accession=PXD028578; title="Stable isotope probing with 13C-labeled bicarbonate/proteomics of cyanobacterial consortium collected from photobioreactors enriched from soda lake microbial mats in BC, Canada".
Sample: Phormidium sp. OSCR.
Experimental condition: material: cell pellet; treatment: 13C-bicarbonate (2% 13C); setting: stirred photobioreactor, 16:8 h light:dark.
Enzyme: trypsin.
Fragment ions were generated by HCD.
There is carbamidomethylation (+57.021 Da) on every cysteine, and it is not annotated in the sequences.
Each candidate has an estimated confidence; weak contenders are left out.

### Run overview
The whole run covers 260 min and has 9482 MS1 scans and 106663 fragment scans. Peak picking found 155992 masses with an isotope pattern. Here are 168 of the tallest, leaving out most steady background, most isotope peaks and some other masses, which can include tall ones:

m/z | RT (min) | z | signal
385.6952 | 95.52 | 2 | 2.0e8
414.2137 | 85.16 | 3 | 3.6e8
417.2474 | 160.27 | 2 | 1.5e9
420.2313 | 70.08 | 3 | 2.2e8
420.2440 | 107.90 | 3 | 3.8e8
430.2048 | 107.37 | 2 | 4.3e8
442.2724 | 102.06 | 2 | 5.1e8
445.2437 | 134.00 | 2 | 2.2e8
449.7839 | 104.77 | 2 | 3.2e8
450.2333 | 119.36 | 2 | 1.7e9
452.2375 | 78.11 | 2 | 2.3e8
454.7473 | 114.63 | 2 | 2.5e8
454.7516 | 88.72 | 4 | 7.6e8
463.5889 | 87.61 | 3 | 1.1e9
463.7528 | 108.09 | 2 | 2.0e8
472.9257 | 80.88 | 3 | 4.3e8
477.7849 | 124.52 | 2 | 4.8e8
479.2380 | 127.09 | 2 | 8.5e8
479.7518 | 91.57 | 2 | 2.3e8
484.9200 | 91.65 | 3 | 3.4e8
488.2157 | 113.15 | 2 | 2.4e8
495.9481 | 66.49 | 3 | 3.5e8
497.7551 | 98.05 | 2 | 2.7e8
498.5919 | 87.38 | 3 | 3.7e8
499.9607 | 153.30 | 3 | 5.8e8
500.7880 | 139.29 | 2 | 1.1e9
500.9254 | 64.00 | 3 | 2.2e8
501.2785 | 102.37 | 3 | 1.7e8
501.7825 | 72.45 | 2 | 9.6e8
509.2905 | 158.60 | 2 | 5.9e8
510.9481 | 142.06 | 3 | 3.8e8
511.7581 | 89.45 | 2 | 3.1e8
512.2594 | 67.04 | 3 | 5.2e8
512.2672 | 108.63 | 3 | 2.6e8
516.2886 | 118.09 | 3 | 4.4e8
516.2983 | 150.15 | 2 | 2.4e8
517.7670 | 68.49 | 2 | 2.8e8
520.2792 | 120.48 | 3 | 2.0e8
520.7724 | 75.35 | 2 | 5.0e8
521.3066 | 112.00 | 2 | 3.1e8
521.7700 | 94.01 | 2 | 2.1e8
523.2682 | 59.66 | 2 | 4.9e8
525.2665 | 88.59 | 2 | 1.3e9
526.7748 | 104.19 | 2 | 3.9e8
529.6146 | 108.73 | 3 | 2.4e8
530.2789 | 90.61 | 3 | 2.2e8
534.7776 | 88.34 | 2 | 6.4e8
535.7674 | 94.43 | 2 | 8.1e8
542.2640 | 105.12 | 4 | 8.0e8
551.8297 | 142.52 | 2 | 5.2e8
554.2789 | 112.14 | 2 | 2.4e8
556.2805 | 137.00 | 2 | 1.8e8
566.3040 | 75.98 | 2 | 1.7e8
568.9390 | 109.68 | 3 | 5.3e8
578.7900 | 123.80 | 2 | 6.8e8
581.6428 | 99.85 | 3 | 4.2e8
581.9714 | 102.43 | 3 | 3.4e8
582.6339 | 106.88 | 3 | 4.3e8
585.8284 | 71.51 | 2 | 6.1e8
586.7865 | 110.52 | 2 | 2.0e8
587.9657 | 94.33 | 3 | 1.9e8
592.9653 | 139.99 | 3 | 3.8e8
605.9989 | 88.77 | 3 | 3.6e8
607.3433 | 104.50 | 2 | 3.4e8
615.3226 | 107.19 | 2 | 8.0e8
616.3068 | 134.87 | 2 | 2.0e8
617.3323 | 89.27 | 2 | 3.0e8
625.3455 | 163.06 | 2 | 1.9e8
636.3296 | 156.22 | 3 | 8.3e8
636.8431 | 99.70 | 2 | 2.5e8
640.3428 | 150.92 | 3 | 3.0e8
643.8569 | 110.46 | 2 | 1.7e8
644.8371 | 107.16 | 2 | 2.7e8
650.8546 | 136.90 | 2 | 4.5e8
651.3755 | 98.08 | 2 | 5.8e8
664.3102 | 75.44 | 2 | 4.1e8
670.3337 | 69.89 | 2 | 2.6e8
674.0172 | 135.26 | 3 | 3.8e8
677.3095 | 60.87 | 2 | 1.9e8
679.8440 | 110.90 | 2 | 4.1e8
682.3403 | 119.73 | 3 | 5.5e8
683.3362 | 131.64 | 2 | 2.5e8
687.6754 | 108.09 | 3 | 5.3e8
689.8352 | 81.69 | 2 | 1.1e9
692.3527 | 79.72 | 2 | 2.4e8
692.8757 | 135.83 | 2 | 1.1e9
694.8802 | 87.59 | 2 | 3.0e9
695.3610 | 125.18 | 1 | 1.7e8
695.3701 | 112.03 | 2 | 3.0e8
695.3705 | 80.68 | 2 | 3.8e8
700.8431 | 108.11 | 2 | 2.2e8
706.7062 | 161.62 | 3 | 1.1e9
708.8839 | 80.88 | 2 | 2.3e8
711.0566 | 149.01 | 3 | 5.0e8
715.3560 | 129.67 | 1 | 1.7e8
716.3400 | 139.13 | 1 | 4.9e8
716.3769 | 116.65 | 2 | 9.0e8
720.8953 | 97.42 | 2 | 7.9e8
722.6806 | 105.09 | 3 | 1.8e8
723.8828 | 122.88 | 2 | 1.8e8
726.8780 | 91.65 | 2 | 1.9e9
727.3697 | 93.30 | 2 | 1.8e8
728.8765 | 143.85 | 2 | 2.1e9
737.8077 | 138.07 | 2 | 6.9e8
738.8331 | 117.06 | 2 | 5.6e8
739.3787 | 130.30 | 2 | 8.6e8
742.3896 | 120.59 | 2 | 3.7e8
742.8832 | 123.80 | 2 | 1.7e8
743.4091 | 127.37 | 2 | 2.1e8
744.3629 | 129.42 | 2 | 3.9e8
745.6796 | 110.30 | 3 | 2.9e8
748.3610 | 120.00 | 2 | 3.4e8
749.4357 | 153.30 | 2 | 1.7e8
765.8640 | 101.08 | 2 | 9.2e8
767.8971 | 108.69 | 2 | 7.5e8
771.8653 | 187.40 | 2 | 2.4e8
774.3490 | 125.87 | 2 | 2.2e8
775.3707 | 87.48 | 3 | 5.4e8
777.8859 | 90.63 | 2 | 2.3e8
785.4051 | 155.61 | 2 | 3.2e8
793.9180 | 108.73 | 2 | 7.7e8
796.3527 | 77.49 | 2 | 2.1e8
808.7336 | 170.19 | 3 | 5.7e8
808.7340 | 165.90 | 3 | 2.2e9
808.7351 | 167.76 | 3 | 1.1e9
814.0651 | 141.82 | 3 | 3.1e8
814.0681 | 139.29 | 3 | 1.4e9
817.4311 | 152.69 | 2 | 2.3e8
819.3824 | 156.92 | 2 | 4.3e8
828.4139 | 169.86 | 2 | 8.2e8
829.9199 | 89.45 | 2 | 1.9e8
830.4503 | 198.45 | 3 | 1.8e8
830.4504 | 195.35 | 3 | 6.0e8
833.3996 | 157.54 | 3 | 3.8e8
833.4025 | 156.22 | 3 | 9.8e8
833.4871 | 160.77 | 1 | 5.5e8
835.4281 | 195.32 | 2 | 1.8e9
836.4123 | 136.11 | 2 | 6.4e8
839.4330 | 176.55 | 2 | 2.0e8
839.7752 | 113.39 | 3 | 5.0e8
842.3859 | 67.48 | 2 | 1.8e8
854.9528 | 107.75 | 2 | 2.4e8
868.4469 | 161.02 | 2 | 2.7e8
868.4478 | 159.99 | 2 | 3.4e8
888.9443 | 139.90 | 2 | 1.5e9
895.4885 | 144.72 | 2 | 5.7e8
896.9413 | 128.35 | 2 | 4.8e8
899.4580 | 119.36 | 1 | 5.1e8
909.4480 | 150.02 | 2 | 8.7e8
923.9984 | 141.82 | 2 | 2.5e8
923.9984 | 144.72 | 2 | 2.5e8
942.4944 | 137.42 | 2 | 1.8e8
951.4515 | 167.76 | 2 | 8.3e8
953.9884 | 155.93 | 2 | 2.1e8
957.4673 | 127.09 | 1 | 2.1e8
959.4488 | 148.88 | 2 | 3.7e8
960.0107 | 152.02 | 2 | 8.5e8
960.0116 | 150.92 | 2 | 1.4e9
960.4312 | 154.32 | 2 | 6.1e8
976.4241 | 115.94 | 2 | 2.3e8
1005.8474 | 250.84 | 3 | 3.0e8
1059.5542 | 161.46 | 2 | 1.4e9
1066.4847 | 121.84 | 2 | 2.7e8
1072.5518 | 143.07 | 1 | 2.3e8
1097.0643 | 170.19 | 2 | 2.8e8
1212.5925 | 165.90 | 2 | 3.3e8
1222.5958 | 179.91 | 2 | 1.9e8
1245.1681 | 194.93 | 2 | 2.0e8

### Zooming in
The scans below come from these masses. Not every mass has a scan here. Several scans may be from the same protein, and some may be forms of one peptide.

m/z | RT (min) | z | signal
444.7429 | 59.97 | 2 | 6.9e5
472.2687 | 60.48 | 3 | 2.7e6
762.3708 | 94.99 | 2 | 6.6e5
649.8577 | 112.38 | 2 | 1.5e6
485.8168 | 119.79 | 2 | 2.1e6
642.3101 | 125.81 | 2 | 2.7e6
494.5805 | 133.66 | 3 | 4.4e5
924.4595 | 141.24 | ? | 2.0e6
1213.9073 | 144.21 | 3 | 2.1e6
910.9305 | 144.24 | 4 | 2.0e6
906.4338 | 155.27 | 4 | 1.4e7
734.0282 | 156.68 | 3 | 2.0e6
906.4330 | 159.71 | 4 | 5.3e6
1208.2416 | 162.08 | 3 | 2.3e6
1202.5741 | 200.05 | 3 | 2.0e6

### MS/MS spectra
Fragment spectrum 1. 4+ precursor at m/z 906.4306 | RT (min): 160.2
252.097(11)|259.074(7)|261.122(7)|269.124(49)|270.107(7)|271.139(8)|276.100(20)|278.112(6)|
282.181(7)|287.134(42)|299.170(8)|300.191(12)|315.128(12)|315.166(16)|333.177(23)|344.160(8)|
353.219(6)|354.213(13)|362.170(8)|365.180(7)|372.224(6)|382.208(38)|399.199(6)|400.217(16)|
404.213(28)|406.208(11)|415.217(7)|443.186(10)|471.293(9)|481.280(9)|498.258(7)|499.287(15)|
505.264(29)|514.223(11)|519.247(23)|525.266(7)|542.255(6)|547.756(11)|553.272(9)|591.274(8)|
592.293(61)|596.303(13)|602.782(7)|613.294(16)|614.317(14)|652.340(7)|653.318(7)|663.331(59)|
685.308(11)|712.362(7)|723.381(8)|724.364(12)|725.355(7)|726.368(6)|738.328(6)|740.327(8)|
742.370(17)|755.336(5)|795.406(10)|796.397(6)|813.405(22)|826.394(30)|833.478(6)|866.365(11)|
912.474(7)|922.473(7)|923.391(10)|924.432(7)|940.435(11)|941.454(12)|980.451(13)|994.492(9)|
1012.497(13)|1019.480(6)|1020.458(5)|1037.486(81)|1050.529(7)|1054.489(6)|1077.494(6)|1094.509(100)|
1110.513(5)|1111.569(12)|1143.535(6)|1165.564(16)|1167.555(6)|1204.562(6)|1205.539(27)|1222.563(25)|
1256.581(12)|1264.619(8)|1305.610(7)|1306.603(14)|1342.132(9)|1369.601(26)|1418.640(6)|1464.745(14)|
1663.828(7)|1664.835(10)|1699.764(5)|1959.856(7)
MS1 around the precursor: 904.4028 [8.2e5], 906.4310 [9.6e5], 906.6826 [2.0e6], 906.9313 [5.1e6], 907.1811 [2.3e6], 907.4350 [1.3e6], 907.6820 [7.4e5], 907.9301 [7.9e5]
Proposed sequence: SQSLVDGAAQAVYNKFPYTTQMQGPNYASTAEGK (probable)
Peak annotations: 261.12 = PY internal | 269.12 = GPN internal | 271.14 = AAQ internal | 278.11 = YN internal | 282.18 = SLV-H2O internal | 299.17 = QAV internal | 300.19 = SLV internal | 315.13 = DGAA internal | 315.17 = y3-H2O+ | 333.18 = y3+ | 344.16 = PYT-H2O internal | 362.17 = PYT internal | 404.21 = y4+ | 406.21 = YNK internal | 415.22 = SLVD internal | 498.26 = b5-NH3+ | 505.26 = y5+ | 519.25 = y10++ | 547.76 = y11++ | 553.27 = YNKF internal | 591.27 = PYTTQ internal | 592.29 = y6+ | 602.78 = y12-H2O++ | 663.33 = y7+ | 826.39 = y8+ | 940.44 = y9+ | 1012.50 = b19-NH3++ | 1019.48 = y10-H2O+ | 1020.46 = y10-NH3+ | 1037.49 = y10+ | 1094.51 = y11+ | 1204.56 = y12-H2O+ | 1205.54 = y12-NH3+ | 1222.56 = y12+ | 1256.58 = b23-NH3++ | 1342.13 = b25++

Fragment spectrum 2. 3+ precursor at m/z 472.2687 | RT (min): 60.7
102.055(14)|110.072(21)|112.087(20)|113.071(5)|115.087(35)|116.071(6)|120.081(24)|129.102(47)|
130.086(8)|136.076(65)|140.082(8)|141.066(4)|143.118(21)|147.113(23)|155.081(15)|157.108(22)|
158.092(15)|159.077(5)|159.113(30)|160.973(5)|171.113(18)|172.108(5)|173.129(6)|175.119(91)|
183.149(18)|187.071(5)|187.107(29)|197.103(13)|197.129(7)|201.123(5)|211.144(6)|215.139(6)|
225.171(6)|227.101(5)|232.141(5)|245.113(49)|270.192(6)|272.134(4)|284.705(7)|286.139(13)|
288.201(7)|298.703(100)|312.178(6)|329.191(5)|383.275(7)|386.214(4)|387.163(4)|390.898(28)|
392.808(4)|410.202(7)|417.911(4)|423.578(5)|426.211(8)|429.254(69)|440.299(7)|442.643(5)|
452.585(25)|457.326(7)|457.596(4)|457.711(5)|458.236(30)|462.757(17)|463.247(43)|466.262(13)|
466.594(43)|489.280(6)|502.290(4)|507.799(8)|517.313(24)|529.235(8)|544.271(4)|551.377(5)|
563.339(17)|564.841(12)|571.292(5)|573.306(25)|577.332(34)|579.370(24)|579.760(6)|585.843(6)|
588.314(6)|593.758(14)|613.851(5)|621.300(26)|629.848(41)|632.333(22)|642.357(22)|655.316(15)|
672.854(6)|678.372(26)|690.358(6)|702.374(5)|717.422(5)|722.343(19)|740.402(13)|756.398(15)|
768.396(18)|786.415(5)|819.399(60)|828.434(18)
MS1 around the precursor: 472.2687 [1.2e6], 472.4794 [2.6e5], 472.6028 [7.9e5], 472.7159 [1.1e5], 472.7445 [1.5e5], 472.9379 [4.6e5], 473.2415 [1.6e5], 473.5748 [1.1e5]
Proposed sequence: RLLGRPTYGRPE (confident)
Peak annotations: 102.06 = immonium E | 112.09 = immonium R-NH3 | 136.08 = immonium Y | 227.10 = y2-H2O+ | 245.11 = y2+ | 270.19 = b2+ | 298.70 = b5++ | 383.28 = b3+ | 410.20 = y7++ | 440.30 = b4+ | 458.24 = y4+ | 466.26 = p-H2O+++ | 466.59 = p-NH3+++ | 507.80 = b9++ | 573.31 = y10++ | 577.33 = b10-NH3++ | 579.37 = b5-NH3+ | 585.84 = b10++ | 621.30 = y5+ | 629.85 = y11++ | 722.34 = y6+ | 819.40 = y7+

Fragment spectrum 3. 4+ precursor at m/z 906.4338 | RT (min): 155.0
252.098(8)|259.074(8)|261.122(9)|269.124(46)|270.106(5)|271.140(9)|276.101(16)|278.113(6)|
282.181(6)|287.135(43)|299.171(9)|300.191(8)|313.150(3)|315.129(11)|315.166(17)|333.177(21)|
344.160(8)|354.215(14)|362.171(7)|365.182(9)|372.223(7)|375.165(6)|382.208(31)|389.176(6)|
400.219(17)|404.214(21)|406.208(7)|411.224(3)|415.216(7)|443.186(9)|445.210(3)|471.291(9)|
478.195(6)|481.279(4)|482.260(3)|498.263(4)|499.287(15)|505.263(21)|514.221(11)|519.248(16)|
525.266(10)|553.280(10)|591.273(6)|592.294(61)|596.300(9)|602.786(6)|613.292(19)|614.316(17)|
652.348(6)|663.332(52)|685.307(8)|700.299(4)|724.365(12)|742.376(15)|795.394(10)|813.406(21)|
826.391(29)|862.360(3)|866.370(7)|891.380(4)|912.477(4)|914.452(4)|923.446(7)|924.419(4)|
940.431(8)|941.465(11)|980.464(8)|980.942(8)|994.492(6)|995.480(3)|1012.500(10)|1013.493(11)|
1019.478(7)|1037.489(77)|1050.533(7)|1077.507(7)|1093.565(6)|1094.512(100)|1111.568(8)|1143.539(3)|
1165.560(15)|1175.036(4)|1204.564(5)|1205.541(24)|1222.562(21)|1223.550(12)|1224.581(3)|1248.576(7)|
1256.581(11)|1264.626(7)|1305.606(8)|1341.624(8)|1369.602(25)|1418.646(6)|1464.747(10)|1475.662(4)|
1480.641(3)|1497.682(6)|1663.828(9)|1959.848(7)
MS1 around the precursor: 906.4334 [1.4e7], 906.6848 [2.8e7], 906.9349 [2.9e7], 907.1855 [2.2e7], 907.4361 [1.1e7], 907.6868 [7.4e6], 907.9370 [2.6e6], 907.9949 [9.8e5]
Same precursor as scan 1, but 5 min earlier. Shared peaks include scan 1's y6+, y7+, y8+, y9+, y10+, y10++, y11+ and y12+.
Proposed sequence: SQSLVDGAAQAVYNKFPYTTQMQGPNYASTAEGK (probable)
Peak annotations: 261.12 = PY internal | 269.12 = GPN internal | 271.14 = AAQ internal | 278.11 = YN internal | 282.18 = SLV-H2O internal | 299.17 = QAV internal | 300.19 = SLV internal | 315.13 = DGAA internal | 315.17 = y3-H2O+ | 333.18 = y3+ | 344.16 = PYT-H2O internal | 362.17 = PYT internal | 375.17 = PNY internal | 404.21 = y4+ | 406.21 = YNK internal | 415.22 = SLVD internal | 505.26 = y5+ | 519.25 = y10++ | 553.28 = YNKF internal | 591.27 = PYTTQ internal | 592.29 = y6+ | 602.79 = y12-H2O++ | 663.33 = y7+ | 826.39 = y8+ | 940.43 = y9+ | 1012.50 = b19-NH3++ | 1019.48 = y10-H2O+ | 1037.49 = y10+ | 1094.51 = y11+ | 1204.56 = y12-H2O+ | 1205.54 = y12-NH3+ | 1222.56 = y12+ | 1248.58 = y22++

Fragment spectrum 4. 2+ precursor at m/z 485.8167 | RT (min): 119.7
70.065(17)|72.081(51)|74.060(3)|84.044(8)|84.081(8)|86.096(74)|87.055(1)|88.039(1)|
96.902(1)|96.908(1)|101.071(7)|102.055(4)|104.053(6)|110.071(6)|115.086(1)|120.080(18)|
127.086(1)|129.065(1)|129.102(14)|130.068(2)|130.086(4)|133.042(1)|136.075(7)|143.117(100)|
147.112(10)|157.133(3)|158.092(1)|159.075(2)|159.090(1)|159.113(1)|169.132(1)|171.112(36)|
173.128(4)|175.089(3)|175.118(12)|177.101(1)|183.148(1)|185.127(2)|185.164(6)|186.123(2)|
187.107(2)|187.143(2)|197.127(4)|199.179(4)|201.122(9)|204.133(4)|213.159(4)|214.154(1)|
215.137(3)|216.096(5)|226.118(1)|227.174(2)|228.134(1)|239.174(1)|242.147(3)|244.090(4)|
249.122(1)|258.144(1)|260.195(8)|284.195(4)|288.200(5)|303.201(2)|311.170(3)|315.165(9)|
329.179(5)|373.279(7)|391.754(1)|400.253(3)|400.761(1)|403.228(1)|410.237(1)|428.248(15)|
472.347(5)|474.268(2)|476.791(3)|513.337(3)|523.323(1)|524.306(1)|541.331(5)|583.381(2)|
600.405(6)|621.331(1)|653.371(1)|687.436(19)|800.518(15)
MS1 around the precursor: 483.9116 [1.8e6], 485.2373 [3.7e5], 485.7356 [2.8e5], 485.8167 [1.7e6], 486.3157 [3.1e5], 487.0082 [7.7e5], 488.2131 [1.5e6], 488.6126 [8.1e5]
Proposed sequence: AVLSQVILK (confident)
Peak annotations: 72.08 = immonium V | 84.04 = immonium Q-NH3 | 84.08 = immonium K-NH3 | 86.10 = immonium L/I | 101.07 = immonium Q | 129.10 = y1-H2O+ | 130.09 = y1-NH3+ | 143.12 = a2+ | 147.11 = y1+ | 171.11 = b2+ | 173.13 = LS-CO internal | 185.16 = VL-CO internal | 199.18 = IL-CO internal | 201.12 = LS internal | 213.16 = VL internal | 216.10 = SQ internal | 227.17 = IL internal | 228.13 = QV internal | 260.20 = y2+ | 284.20 = b3+ | 311.17 = LSQ-H2O internal | 315.17 = SQV internal | 329.18 = LSQ internal | 373.28 = y3+ | 391.75 = y7-H2O++ | 400.76 = y7++ | 428.25 = VLSQ internal | 472.35 = y4+ | 583.38 = y5-NH3+ | 600.41 = y5+ | 687.44 = y6+ | 800.52 = y7+

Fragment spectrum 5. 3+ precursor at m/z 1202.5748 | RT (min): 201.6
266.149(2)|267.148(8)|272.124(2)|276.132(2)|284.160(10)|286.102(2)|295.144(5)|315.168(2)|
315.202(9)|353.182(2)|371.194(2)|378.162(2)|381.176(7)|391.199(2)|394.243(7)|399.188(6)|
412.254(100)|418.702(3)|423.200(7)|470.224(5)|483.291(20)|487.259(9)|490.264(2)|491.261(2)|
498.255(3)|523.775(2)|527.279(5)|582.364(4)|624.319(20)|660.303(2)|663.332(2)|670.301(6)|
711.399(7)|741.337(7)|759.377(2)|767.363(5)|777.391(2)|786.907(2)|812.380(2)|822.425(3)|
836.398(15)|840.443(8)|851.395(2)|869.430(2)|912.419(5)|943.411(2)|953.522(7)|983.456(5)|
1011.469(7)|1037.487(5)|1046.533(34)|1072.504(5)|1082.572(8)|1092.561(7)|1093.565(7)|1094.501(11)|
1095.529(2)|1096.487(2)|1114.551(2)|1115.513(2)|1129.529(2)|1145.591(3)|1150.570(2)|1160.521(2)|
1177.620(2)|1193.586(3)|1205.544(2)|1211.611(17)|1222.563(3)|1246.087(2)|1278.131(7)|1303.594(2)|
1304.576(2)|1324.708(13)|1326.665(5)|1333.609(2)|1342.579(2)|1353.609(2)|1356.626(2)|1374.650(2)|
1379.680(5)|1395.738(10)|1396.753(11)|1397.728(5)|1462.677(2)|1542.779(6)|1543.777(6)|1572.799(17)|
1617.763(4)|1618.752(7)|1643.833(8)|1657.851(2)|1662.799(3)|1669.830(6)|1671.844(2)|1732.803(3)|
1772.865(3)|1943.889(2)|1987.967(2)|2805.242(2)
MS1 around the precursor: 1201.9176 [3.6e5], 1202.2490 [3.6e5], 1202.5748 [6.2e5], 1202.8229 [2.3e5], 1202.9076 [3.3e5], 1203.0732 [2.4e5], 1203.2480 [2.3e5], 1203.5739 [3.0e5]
Proposed sequence: SQ[Ammonia-loss]SLVDGAAQAVYNKFPYTTQMQGPNYASTAEGK (possible)
Peak annotations: 286.10 = b3+ | 315.17 = y3-H2O+ | 381.18 = b4-H2O+ | 399.19 = b4+ | 487.26 = y5-H2O+ | 498.26 = b5+ | 663.33 = y7+ | 670.30 = b7+ | 741.34 = b8+ | 812.38 = b9+ | 1011.47 = b11+ | 1037.49 = y10+ | 1094.50 = y11+ | 1205.54 = y12-NH3+ | 1222.56 = y12+ | 1333.61 = b25++ | 1353.61 = y13+ | 1662.80 = b16+ | 1943.89 = y18+

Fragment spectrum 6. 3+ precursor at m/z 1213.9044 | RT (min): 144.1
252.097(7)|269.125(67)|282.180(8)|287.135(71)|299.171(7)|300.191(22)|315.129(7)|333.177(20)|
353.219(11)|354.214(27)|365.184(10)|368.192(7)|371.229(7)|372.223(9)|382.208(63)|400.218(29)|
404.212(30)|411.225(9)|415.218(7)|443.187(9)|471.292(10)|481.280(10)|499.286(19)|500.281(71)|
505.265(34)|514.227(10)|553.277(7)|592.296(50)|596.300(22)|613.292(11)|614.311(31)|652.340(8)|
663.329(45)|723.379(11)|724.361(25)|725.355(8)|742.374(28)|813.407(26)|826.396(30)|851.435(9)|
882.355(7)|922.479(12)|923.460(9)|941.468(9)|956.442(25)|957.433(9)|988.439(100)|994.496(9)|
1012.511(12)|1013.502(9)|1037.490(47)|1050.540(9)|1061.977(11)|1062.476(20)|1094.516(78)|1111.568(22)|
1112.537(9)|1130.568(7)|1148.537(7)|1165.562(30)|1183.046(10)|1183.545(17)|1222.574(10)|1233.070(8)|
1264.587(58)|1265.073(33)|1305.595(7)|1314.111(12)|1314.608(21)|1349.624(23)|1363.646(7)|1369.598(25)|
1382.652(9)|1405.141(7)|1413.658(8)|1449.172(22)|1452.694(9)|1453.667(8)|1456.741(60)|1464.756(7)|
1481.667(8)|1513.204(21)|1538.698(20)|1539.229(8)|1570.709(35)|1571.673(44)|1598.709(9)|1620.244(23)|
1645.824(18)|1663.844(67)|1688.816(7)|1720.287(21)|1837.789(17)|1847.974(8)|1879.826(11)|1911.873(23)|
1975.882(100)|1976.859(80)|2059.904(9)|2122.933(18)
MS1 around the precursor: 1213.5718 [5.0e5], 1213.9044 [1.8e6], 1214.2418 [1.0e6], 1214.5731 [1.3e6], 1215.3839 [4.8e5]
Proposed sequence: SQSLVDGAAQAVYNKFPYTTQM[Oxidation]QGPNYASTAEGK as its M+1 isotope (unlikely) or SQSLVDGAAQAVYN[Deamidated]KFPYTTQM[Oxidation]QGPNYASTAEGK (unlikely) or SQ[Deamidated]SLVDGAAQAVYNKFPYTTQM[Oxidation]QGPNYASTAEGK (unlikely) or SQSLVDGAAQ[Deamidated]AVYNKFPYTTQM[Oxidation]QGPNYASTAEGK (unlikely)
Deamidation and a 13C precursor both add about 1 Da.
Peak annotations (best match): 269.13 = GPN internal | 282.18 = SLV-H2O internal | 299.17 = QAV internal | 300.19 = SLV internal | 315.13 = DGAA internal | 333.18 = y3+ | 404.21 = y4+ | 415.22 = SLVD internal | 505.27 = y5+ | 553.28 = YNKF internal | 592.30 = y6+ | 613.29 = b6-NH3+ | 663.33 = y7+ | 826.40 = y8+ | 1012.51 = b19-NH3++ | 1037.49 = y10+ | 1094.52 = y11+ | 1222.57 = y12+ | 1264.59 = b23-NH3++ | 1369.60 = y13+ | 1598.71 = y15+

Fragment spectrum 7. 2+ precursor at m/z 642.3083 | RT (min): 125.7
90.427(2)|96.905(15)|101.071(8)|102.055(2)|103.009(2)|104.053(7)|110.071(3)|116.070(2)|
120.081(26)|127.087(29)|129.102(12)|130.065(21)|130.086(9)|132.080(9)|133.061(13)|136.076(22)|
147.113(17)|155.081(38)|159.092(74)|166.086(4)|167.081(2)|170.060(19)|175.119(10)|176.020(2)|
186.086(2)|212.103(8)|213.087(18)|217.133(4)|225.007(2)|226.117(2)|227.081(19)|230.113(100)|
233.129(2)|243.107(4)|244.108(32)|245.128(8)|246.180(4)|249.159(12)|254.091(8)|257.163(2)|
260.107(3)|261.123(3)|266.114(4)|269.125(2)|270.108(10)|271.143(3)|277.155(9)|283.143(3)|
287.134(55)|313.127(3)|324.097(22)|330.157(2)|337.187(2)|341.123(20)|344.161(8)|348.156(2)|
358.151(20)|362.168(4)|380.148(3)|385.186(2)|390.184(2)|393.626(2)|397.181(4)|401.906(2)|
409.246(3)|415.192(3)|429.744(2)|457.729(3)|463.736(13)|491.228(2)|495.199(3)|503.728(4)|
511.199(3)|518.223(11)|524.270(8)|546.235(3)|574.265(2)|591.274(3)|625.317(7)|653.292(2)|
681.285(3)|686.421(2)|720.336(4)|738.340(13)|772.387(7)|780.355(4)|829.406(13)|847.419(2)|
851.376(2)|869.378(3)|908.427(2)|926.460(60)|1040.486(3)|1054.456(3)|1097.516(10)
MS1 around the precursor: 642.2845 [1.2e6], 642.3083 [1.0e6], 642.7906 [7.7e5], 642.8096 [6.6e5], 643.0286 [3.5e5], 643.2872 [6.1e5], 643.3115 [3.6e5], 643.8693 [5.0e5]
Proposed sequence: WGNPGFTDYVK (confident)
Peak annotations: 120.08 = immonium F | 129.10 = y1-H2O+ | 130.09 = y1-NH3+ | 136.08 = immonium Y | 147.11 = y1+ | 159.09 = immonium W | 244.11 = b2+ | 246.18 = y2+ | 269.13 = GNP internal | 330.16 = a3+ | 341.12 = b3-NH3+ | 358.15 = b3+ | 409.25 = y3+ | 463.74 = y8++ | 495.20 = b5-NH3+ | 518.22 = PGFTD internal | 524.27 = y4+ | 625.32 = y5+ | 681.29 = PGFTDY internal | 772.39 = y6+ | 829.41 = y7+ | 926.46 = y8+ | 1097.52 = y10+

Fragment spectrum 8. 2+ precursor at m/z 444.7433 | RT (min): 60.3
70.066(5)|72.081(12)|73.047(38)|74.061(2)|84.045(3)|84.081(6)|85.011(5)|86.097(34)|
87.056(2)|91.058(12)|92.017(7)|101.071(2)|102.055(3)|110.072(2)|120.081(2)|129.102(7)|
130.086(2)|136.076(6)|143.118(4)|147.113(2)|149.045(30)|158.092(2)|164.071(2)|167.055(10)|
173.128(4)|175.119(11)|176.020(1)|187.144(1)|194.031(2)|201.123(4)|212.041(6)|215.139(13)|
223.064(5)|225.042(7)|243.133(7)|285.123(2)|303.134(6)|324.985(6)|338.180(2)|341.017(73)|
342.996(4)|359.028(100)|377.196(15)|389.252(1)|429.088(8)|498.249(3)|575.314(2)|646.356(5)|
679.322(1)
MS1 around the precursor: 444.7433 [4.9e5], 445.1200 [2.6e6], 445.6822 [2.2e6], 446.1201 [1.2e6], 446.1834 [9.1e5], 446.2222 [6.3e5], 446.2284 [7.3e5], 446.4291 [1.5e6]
Proposed sequence: LEAGETLR (possible)
Peak annotations: 74.06 = immonium T | 84.05 = immonium E-H2O | 86.10 = immonium L/I | 102.06 = immonium E | 158.09 = y1-NH3+ | 175.12 = y1+ | 215.14 = a2+ | 243.13 = b2+ | 389.25 = y3+ | 575.31 = y5+ | 646.36 = y6+

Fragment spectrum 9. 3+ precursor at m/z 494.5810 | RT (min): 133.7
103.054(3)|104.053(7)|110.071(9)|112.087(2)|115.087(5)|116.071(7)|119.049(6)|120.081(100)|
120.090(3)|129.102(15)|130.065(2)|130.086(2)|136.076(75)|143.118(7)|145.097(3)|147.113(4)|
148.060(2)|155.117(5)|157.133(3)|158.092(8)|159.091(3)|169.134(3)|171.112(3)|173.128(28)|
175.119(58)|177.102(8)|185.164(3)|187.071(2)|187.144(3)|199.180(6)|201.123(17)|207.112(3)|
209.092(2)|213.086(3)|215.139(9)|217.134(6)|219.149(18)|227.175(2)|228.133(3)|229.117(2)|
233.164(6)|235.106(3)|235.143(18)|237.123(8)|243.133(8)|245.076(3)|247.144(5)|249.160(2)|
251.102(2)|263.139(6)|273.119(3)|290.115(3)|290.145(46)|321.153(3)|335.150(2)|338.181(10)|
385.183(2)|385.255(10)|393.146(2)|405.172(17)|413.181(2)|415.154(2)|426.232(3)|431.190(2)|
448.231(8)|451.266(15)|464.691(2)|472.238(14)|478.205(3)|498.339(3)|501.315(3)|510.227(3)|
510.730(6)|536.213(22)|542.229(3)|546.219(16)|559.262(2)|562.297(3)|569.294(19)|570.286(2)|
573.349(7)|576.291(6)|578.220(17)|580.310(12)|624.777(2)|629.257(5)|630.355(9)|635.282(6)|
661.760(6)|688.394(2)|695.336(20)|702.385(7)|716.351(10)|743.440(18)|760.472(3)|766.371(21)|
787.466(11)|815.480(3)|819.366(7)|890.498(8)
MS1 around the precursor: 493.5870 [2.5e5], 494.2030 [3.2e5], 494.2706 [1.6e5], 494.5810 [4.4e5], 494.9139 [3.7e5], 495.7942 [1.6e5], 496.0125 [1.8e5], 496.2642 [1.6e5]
Proposed sequence: DKIDPFADELYR (confident)
Peak annotations: 112.09 = immonium R-NH3 | 120.08 = immonium F | 136.08 = immonium Y | 158.09 = y1-NH3+ | 175.12 = y1+ | 321.15 = y2-NH3+ | 338.18 = y2+ | 431.19 = DPFA internal | 451.27 = y3+ | 472.24 = b4+ | 562.30 = y4-H2O+ | 569.29 = b5+ | 580.31 = y4+ | 695.34 = y5+ | 716.35 = b6+ | 766.37 = y6+

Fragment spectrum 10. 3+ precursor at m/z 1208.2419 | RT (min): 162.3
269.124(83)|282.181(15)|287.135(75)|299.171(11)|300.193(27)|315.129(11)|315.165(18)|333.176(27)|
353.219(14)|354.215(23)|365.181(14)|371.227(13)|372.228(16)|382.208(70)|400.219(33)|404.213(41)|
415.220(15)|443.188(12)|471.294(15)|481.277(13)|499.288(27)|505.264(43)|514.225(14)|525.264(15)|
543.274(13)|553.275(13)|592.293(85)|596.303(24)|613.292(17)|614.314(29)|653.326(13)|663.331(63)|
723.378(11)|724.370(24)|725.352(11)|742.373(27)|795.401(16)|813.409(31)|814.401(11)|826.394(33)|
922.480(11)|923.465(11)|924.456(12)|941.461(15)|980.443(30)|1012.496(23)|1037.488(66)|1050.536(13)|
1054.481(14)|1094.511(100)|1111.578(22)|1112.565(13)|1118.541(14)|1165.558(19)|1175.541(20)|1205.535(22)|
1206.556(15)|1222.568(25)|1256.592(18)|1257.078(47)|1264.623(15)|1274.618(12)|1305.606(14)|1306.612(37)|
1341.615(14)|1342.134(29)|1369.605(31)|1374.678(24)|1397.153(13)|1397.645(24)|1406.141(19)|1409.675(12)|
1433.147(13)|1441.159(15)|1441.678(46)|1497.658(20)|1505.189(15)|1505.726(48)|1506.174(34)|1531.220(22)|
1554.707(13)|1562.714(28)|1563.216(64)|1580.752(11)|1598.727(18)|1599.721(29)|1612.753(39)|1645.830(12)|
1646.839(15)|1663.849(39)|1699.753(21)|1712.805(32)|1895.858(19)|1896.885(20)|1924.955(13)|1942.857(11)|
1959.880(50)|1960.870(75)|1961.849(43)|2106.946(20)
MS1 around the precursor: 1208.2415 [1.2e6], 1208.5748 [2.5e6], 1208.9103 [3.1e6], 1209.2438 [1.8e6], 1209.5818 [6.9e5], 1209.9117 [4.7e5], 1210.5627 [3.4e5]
The same neutral mass as scan 3, in a different charge state, but 7 min later. The peaks in common include that scan's y4+, y5+, y6+, y7+, y8+, y10+, y11+ and y12+.
Proposed sequence: SQSLVDGAAQAVYNKFPYTTQMQGPNYASTAEGK (probable)
Peak annotations: 269.12 = GPN internal | 282.18 = SLV-H2O internal | 299.17 = QAV internal | 300.19 = SLV internal | 315.13 = DGAA internal | 315.17 = y3-H2O+ | 333.18 = y3+ | 404.21 = y4+ | 415.22 = SLVD internal | 505.26 = y5+ | 553.28 = YNKF internal | 592.29 = y6+ | 663.33 = y7+ | 826.39 = y8+ | 1012.50 = b19-NH3++ | 1037.49 = y10+ | 1094.51 = y11+ | 1205.54 = y12-NH3+ | 1222.57 = y12+ | 1256.59 = b23-NH3++ | 1342.13 = b25++ | 1397.65 = y25++ | 1554.71 = y29++

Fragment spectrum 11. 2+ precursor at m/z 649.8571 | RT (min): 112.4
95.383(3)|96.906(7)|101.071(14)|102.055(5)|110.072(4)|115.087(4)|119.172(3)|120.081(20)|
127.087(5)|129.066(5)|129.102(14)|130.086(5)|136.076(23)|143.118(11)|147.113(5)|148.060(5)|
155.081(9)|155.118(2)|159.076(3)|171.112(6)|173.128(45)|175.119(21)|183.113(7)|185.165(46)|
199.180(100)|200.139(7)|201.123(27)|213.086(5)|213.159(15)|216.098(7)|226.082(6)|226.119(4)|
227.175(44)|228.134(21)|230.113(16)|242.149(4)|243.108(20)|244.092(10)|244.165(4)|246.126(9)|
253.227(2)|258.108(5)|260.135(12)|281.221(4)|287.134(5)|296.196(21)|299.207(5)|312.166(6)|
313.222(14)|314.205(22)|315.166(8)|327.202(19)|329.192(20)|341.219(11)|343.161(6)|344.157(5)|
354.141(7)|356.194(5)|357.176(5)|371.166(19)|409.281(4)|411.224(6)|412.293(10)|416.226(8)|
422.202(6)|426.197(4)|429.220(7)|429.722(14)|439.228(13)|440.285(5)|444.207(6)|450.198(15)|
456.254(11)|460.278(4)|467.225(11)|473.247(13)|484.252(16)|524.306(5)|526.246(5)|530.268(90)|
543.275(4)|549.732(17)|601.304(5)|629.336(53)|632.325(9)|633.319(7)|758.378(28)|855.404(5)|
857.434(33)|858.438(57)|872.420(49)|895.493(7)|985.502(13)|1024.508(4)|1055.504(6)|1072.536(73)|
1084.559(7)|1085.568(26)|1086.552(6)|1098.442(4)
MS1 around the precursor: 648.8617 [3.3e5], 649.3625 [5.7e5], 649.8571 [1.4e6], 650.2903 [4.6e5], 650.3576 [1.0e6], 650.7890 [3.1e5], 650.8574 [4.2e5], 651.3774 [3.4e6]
Proposed sequence: LISLNEVGGSPGR (confident)
Peak annotations: 102.06 = immonium E | 127.09 = PG-CO internal | 155.08 = PG internal | 173.13 = IS-CO internal | 175.12 = y1+ | 183.11 = IS-H2O internal | 199.18 = a2+ | 200.14 = LN-CO internal | 201.12 = IS internal | 216.10 = NE-CO internal | 226.08 = NE-H2O internal | 227.18 = b2+ | 228.13 = LN internal | 244.09 = NE internal | 296.20 = b3-H2O+ | 312.17 = y3-NH3+ | 314.21 = b3+ | 315.17 = SLN internal | 329.19 = y3+ | 343.16 = NEV internal | 357.18 = LNE internal | 409.28 = b4-H2O+ | 416.23 = y4+ | 444.21 = SLNE internal | 473.25 = y5+ | 484.25 = y10-H2O++ | 524.31 = b5-NH3+ | 530.27 = y6+ | 629.34 = y7+ | 758.38 = y8+ | 872.42 = y9+ | 985.50 = y10+ | 1055.50 = y11-NH3+ | 1072.54 = y11+

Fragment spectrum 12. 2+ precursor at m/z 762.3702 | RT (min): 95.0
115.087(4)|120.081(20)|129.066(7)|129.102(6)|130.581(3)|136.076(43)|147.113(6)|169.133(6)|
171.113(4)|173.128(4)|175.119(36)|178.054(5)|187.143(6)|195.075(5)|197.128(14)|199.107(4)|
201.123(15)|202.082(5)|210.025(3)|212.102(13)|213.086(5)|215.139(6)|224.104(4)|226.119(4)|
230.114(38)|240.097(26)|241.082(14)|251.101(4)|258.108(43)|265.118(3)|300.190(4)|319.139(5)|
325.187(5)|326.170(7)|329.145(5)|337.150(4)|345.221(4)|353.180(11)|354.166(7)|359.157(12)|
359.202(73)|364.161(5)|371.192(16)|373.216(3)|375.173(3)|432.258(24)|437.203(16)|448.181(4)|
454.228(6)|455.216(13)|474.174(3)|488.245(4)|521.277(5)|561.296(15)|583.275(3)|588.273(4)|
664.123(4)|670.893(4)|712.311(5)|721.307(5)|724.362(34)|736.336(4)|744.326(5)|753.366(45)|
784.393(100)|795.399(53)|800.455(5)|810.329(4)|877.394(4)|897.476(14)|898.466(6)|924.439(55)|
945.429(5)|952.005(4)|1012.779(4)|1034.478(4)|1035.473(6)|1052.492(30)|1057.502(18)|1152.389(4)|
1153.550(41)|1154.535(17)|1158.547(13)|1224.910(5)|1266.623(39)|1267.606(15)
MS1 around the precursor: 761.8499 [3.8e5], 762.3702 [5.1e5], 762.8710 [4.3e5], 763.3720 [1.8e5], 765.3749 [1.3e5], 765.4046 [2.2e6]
Proposed sequence: QELTQEAYESAVR (confident)
Peak annotations: 136.08 = immonium Y | 171.11 = AV internal | 175.12 = y1+ | 187.14 = LT-CO internal | 197.13 = LT-H2O internal | 215.14 = LT internal | 230.11 = a2+ | 240.10 = b2-H2O+ | 241.08 = b2-NH3+ | 258.11 = b2+ | 329.15 = QEA internal | 345.22 = y3+ | 353.18 = b3-H2O+ | 354.17 = b3-NH3+ | 359.16 = TQE internal | 371.19 = b3+ | 432.26 = y4+ | 454.23 = b4-H2O+ | 455.22 = b4-NH3+ | 561.30 = y5+ | 583.28 = b5-NH3+ | 712.31 = b6-NH3+ | 724.36 = y6+ | 753.37 = p-H2O++ | 795.40 = y7+ | 924.44 = y8+ | 945.43 = b8-H2O+ | 1034.48 = y9-H2O+ | 1035.47 = y9-NH3+ | 1052.49 = y9+ | 1153.55 = y10+ | 1266.62 = y11+

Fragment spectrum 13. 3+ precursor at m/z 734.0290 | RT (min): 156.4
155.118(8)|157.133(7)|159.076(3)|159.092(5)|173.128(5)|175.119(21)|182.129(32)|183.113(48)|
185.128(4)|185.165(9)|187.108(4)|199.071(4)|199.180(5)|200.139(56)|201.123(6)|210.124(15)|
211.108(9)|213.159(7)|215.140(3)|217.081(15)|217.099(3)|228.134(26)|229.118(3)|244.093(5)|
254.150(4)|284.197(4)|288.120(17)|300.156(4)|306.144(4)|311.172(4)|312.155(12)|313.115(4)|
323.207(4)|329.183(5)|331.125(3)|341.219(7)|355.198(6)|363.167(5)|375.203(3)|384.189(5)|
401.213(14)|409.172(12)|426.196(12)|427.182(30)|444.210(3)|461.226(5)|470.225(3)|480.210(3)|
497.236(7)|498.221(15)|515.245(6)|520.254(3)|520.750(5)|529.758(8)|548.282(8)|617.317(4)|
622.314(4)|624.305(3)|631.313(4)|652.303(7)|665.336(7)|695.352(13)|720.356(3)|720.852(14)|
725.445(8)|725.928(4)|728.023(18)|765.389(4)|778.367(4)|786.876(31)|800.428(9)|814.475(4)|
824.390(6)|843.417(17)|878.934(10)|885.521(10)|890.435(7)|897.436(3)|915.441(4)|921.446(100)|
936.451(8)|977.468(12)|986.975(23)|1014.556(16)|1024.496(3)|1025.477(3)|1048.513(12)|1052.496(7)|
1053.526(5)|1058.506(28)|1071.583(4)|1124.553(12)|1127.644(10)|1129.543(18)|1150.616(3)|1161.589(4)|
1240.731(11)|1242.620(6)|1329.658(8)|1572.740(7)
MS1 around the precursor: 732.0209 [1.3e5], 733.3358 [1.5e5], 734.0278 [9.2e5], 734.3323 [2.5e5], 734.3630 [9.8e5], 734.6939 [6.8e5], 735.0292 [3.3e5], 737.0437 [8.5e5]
Proposed sequence: QVTDAIDQSLAHPEFFPER (confident)
Peak annotations: 157.13 = AI-CO internal | 173.13 = VT-CO internal | 175.12 = y1+ | 183.11 = VT-H2O internal | 185.13 = AI internal | 199.07 = TD-H2O internal | 200.14 = a2+ | 201.12 = VT internal | 210.12 = b2-H2O+ | 211.11 = b2-NH3+ | 217.08 = TD internal | 228.13 = b2+ | 229.12 = ID internal | 244.09 = DQ internal | 288.12 = TDA internal | 300.16 = DAI internal | 311.17 = b3-H2O+ | 312.16 = b3-NH3+ | 313.12 = DQS-H2O internal | 329.18 = b3+ | 331.13 = DQS internal | 384.19 = y3-NH3+ | 401.21 = y3+ | 426.20 = b4-H2O+ | 427.18 = b4-NH3+ | 444.21 = b4+ | 461.23 = y7++ | 497.24 = b5-H2O+ | 498.22 = b5-NH3+ | 515.25 = b5+ | 520.75 = y8-H2O++ | 529.76 = y8++ | 548.28 = y4+ | 631.31 = b12-H2O++ | 665.34 = y11++ | 695.35 = y5+ | 720.36 = y12-H2O++ | 720.85 = y12-NH3++ | 728.02 = p-H2O+++ | 778.37 = y13-NH3++ | 786.88 = y13++ | 824.39 = y6+ | 843.42 = y14++ | 878.93 = y15++ | 921.45 = y7+ | 936.45 = y16++ | 986.98 = y17++ | 1053.53 = b10-H2O+ | 1058.51 = y8+ | 1124.55 = b11-H2O+ | 1129.54 = y9+ | 1242.62 = y10+ | 1329.66 = y11+ | 1572.74 = y13+

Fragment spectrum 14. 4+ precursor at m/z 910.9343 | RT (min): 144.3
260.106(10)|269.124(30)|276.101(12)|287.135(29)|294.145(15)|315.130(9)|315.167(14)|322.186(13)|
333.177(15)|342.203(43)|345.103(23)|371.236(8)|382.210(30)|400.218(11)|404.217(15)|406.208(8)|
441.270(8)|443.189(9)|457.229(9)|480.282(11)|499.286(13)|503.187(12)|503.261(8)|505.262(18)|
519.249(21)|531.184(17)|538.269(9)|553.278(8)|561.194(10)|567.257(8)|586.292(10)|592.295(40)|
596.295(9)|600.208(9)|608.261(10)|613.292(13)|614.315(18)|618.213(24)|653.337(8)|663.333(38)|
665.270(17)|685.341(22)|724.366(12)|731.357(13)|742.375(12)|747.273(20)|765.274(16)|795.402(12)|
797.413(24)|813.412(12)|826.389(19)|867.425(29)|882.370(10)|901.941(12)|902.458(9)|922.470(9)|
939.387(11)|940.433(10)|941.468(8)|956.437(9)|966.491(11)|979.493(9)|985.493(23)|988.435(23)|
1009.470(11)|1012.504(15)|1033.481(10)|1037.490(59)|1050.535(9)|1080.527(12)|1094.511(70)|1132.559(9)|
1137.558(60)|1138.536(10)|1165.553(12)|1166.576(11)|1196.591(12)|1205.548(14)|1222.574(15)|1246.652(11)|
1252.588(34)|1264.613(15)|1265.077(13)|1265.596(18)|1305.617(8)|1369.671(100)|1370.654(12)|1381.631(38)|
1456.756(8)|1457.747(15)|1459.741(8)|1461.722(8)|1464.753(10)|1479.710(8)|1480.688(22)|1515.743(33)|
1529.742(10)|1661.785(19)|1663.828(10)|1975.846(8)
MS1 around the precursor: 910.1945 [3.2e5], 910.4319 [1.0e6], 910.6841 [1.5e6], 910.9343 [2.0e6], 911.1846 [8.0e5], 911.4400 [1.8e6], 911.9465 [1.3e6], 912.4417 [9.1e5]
Proposed sequence: SQSLVDGAAQAVYNKFPYTTQM[Oxidation]QGPNYASTAEGK as its M+2 isotope (probable)
Peak annotations: 269.12 = GPN internal | 315.13 = DGAA internal | 315.17 = y3-H2O+ | 333.18 = y3+ | 404.22 = y4+ | 406.21 = YNK internal | 505.26 = y5+ | 519.25 = y10++ | 553.28 = YNKF internal | 592.30 = y6+ | 663.33 = y7+ | 826.39 = y8+ | 940.43 = y9+ | 1037.49 = y10+ | 1094.51 = y11+ | 1205.55 = y12-NH3+ | 1222.57 = y12+ | 1515.74 = b15-NH3+

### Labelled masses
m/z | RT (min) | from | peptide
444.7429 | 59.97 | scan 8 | LEAGETLR (uncertain)
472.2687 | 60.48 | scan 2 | RLLGRPTYGRPE
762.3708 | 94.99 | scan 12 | QELTQEAYESAVR
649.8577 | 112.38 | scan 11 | LISLNEVGGSPGR
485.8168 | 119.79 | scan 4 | AVLSQVILK
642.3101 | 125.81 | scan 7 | WGNPGFTDYVK
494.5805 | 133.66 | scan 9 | DKIDPFADELYR
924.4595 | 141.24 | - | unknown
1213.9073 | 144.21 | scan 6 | SQSLVDGAAQAVYNKFPYTTQM[Oxidation]QGPNYASTAEGK as its M+1 isotope (uncertain)
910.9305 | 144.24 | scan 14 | SQSLVDGAAQAVYNKFPYTTQM[Oxidation]QGPNYASTAEGK as its M+2 isotope
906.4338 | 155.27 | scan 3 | SQSLVDGAAQAVYNKFPYTTQMQGPNYASTAEGK
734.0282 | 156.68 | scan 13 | QVTDAIDQSLAHPEFFPER
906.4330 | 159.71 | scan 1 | SQSLVDGAAQAVYNKFPYTTQMQGPNYASTAEGK
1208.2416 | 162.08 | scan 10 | SQSLVDGAAQAVYNKFPYTTQMQGPNYASTAEGK
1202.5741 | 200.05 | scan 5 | SQ[Ammonia-loss]SLVDGAAQAVYNKFPYTTQMQGPNYASTAEGK (only a guess)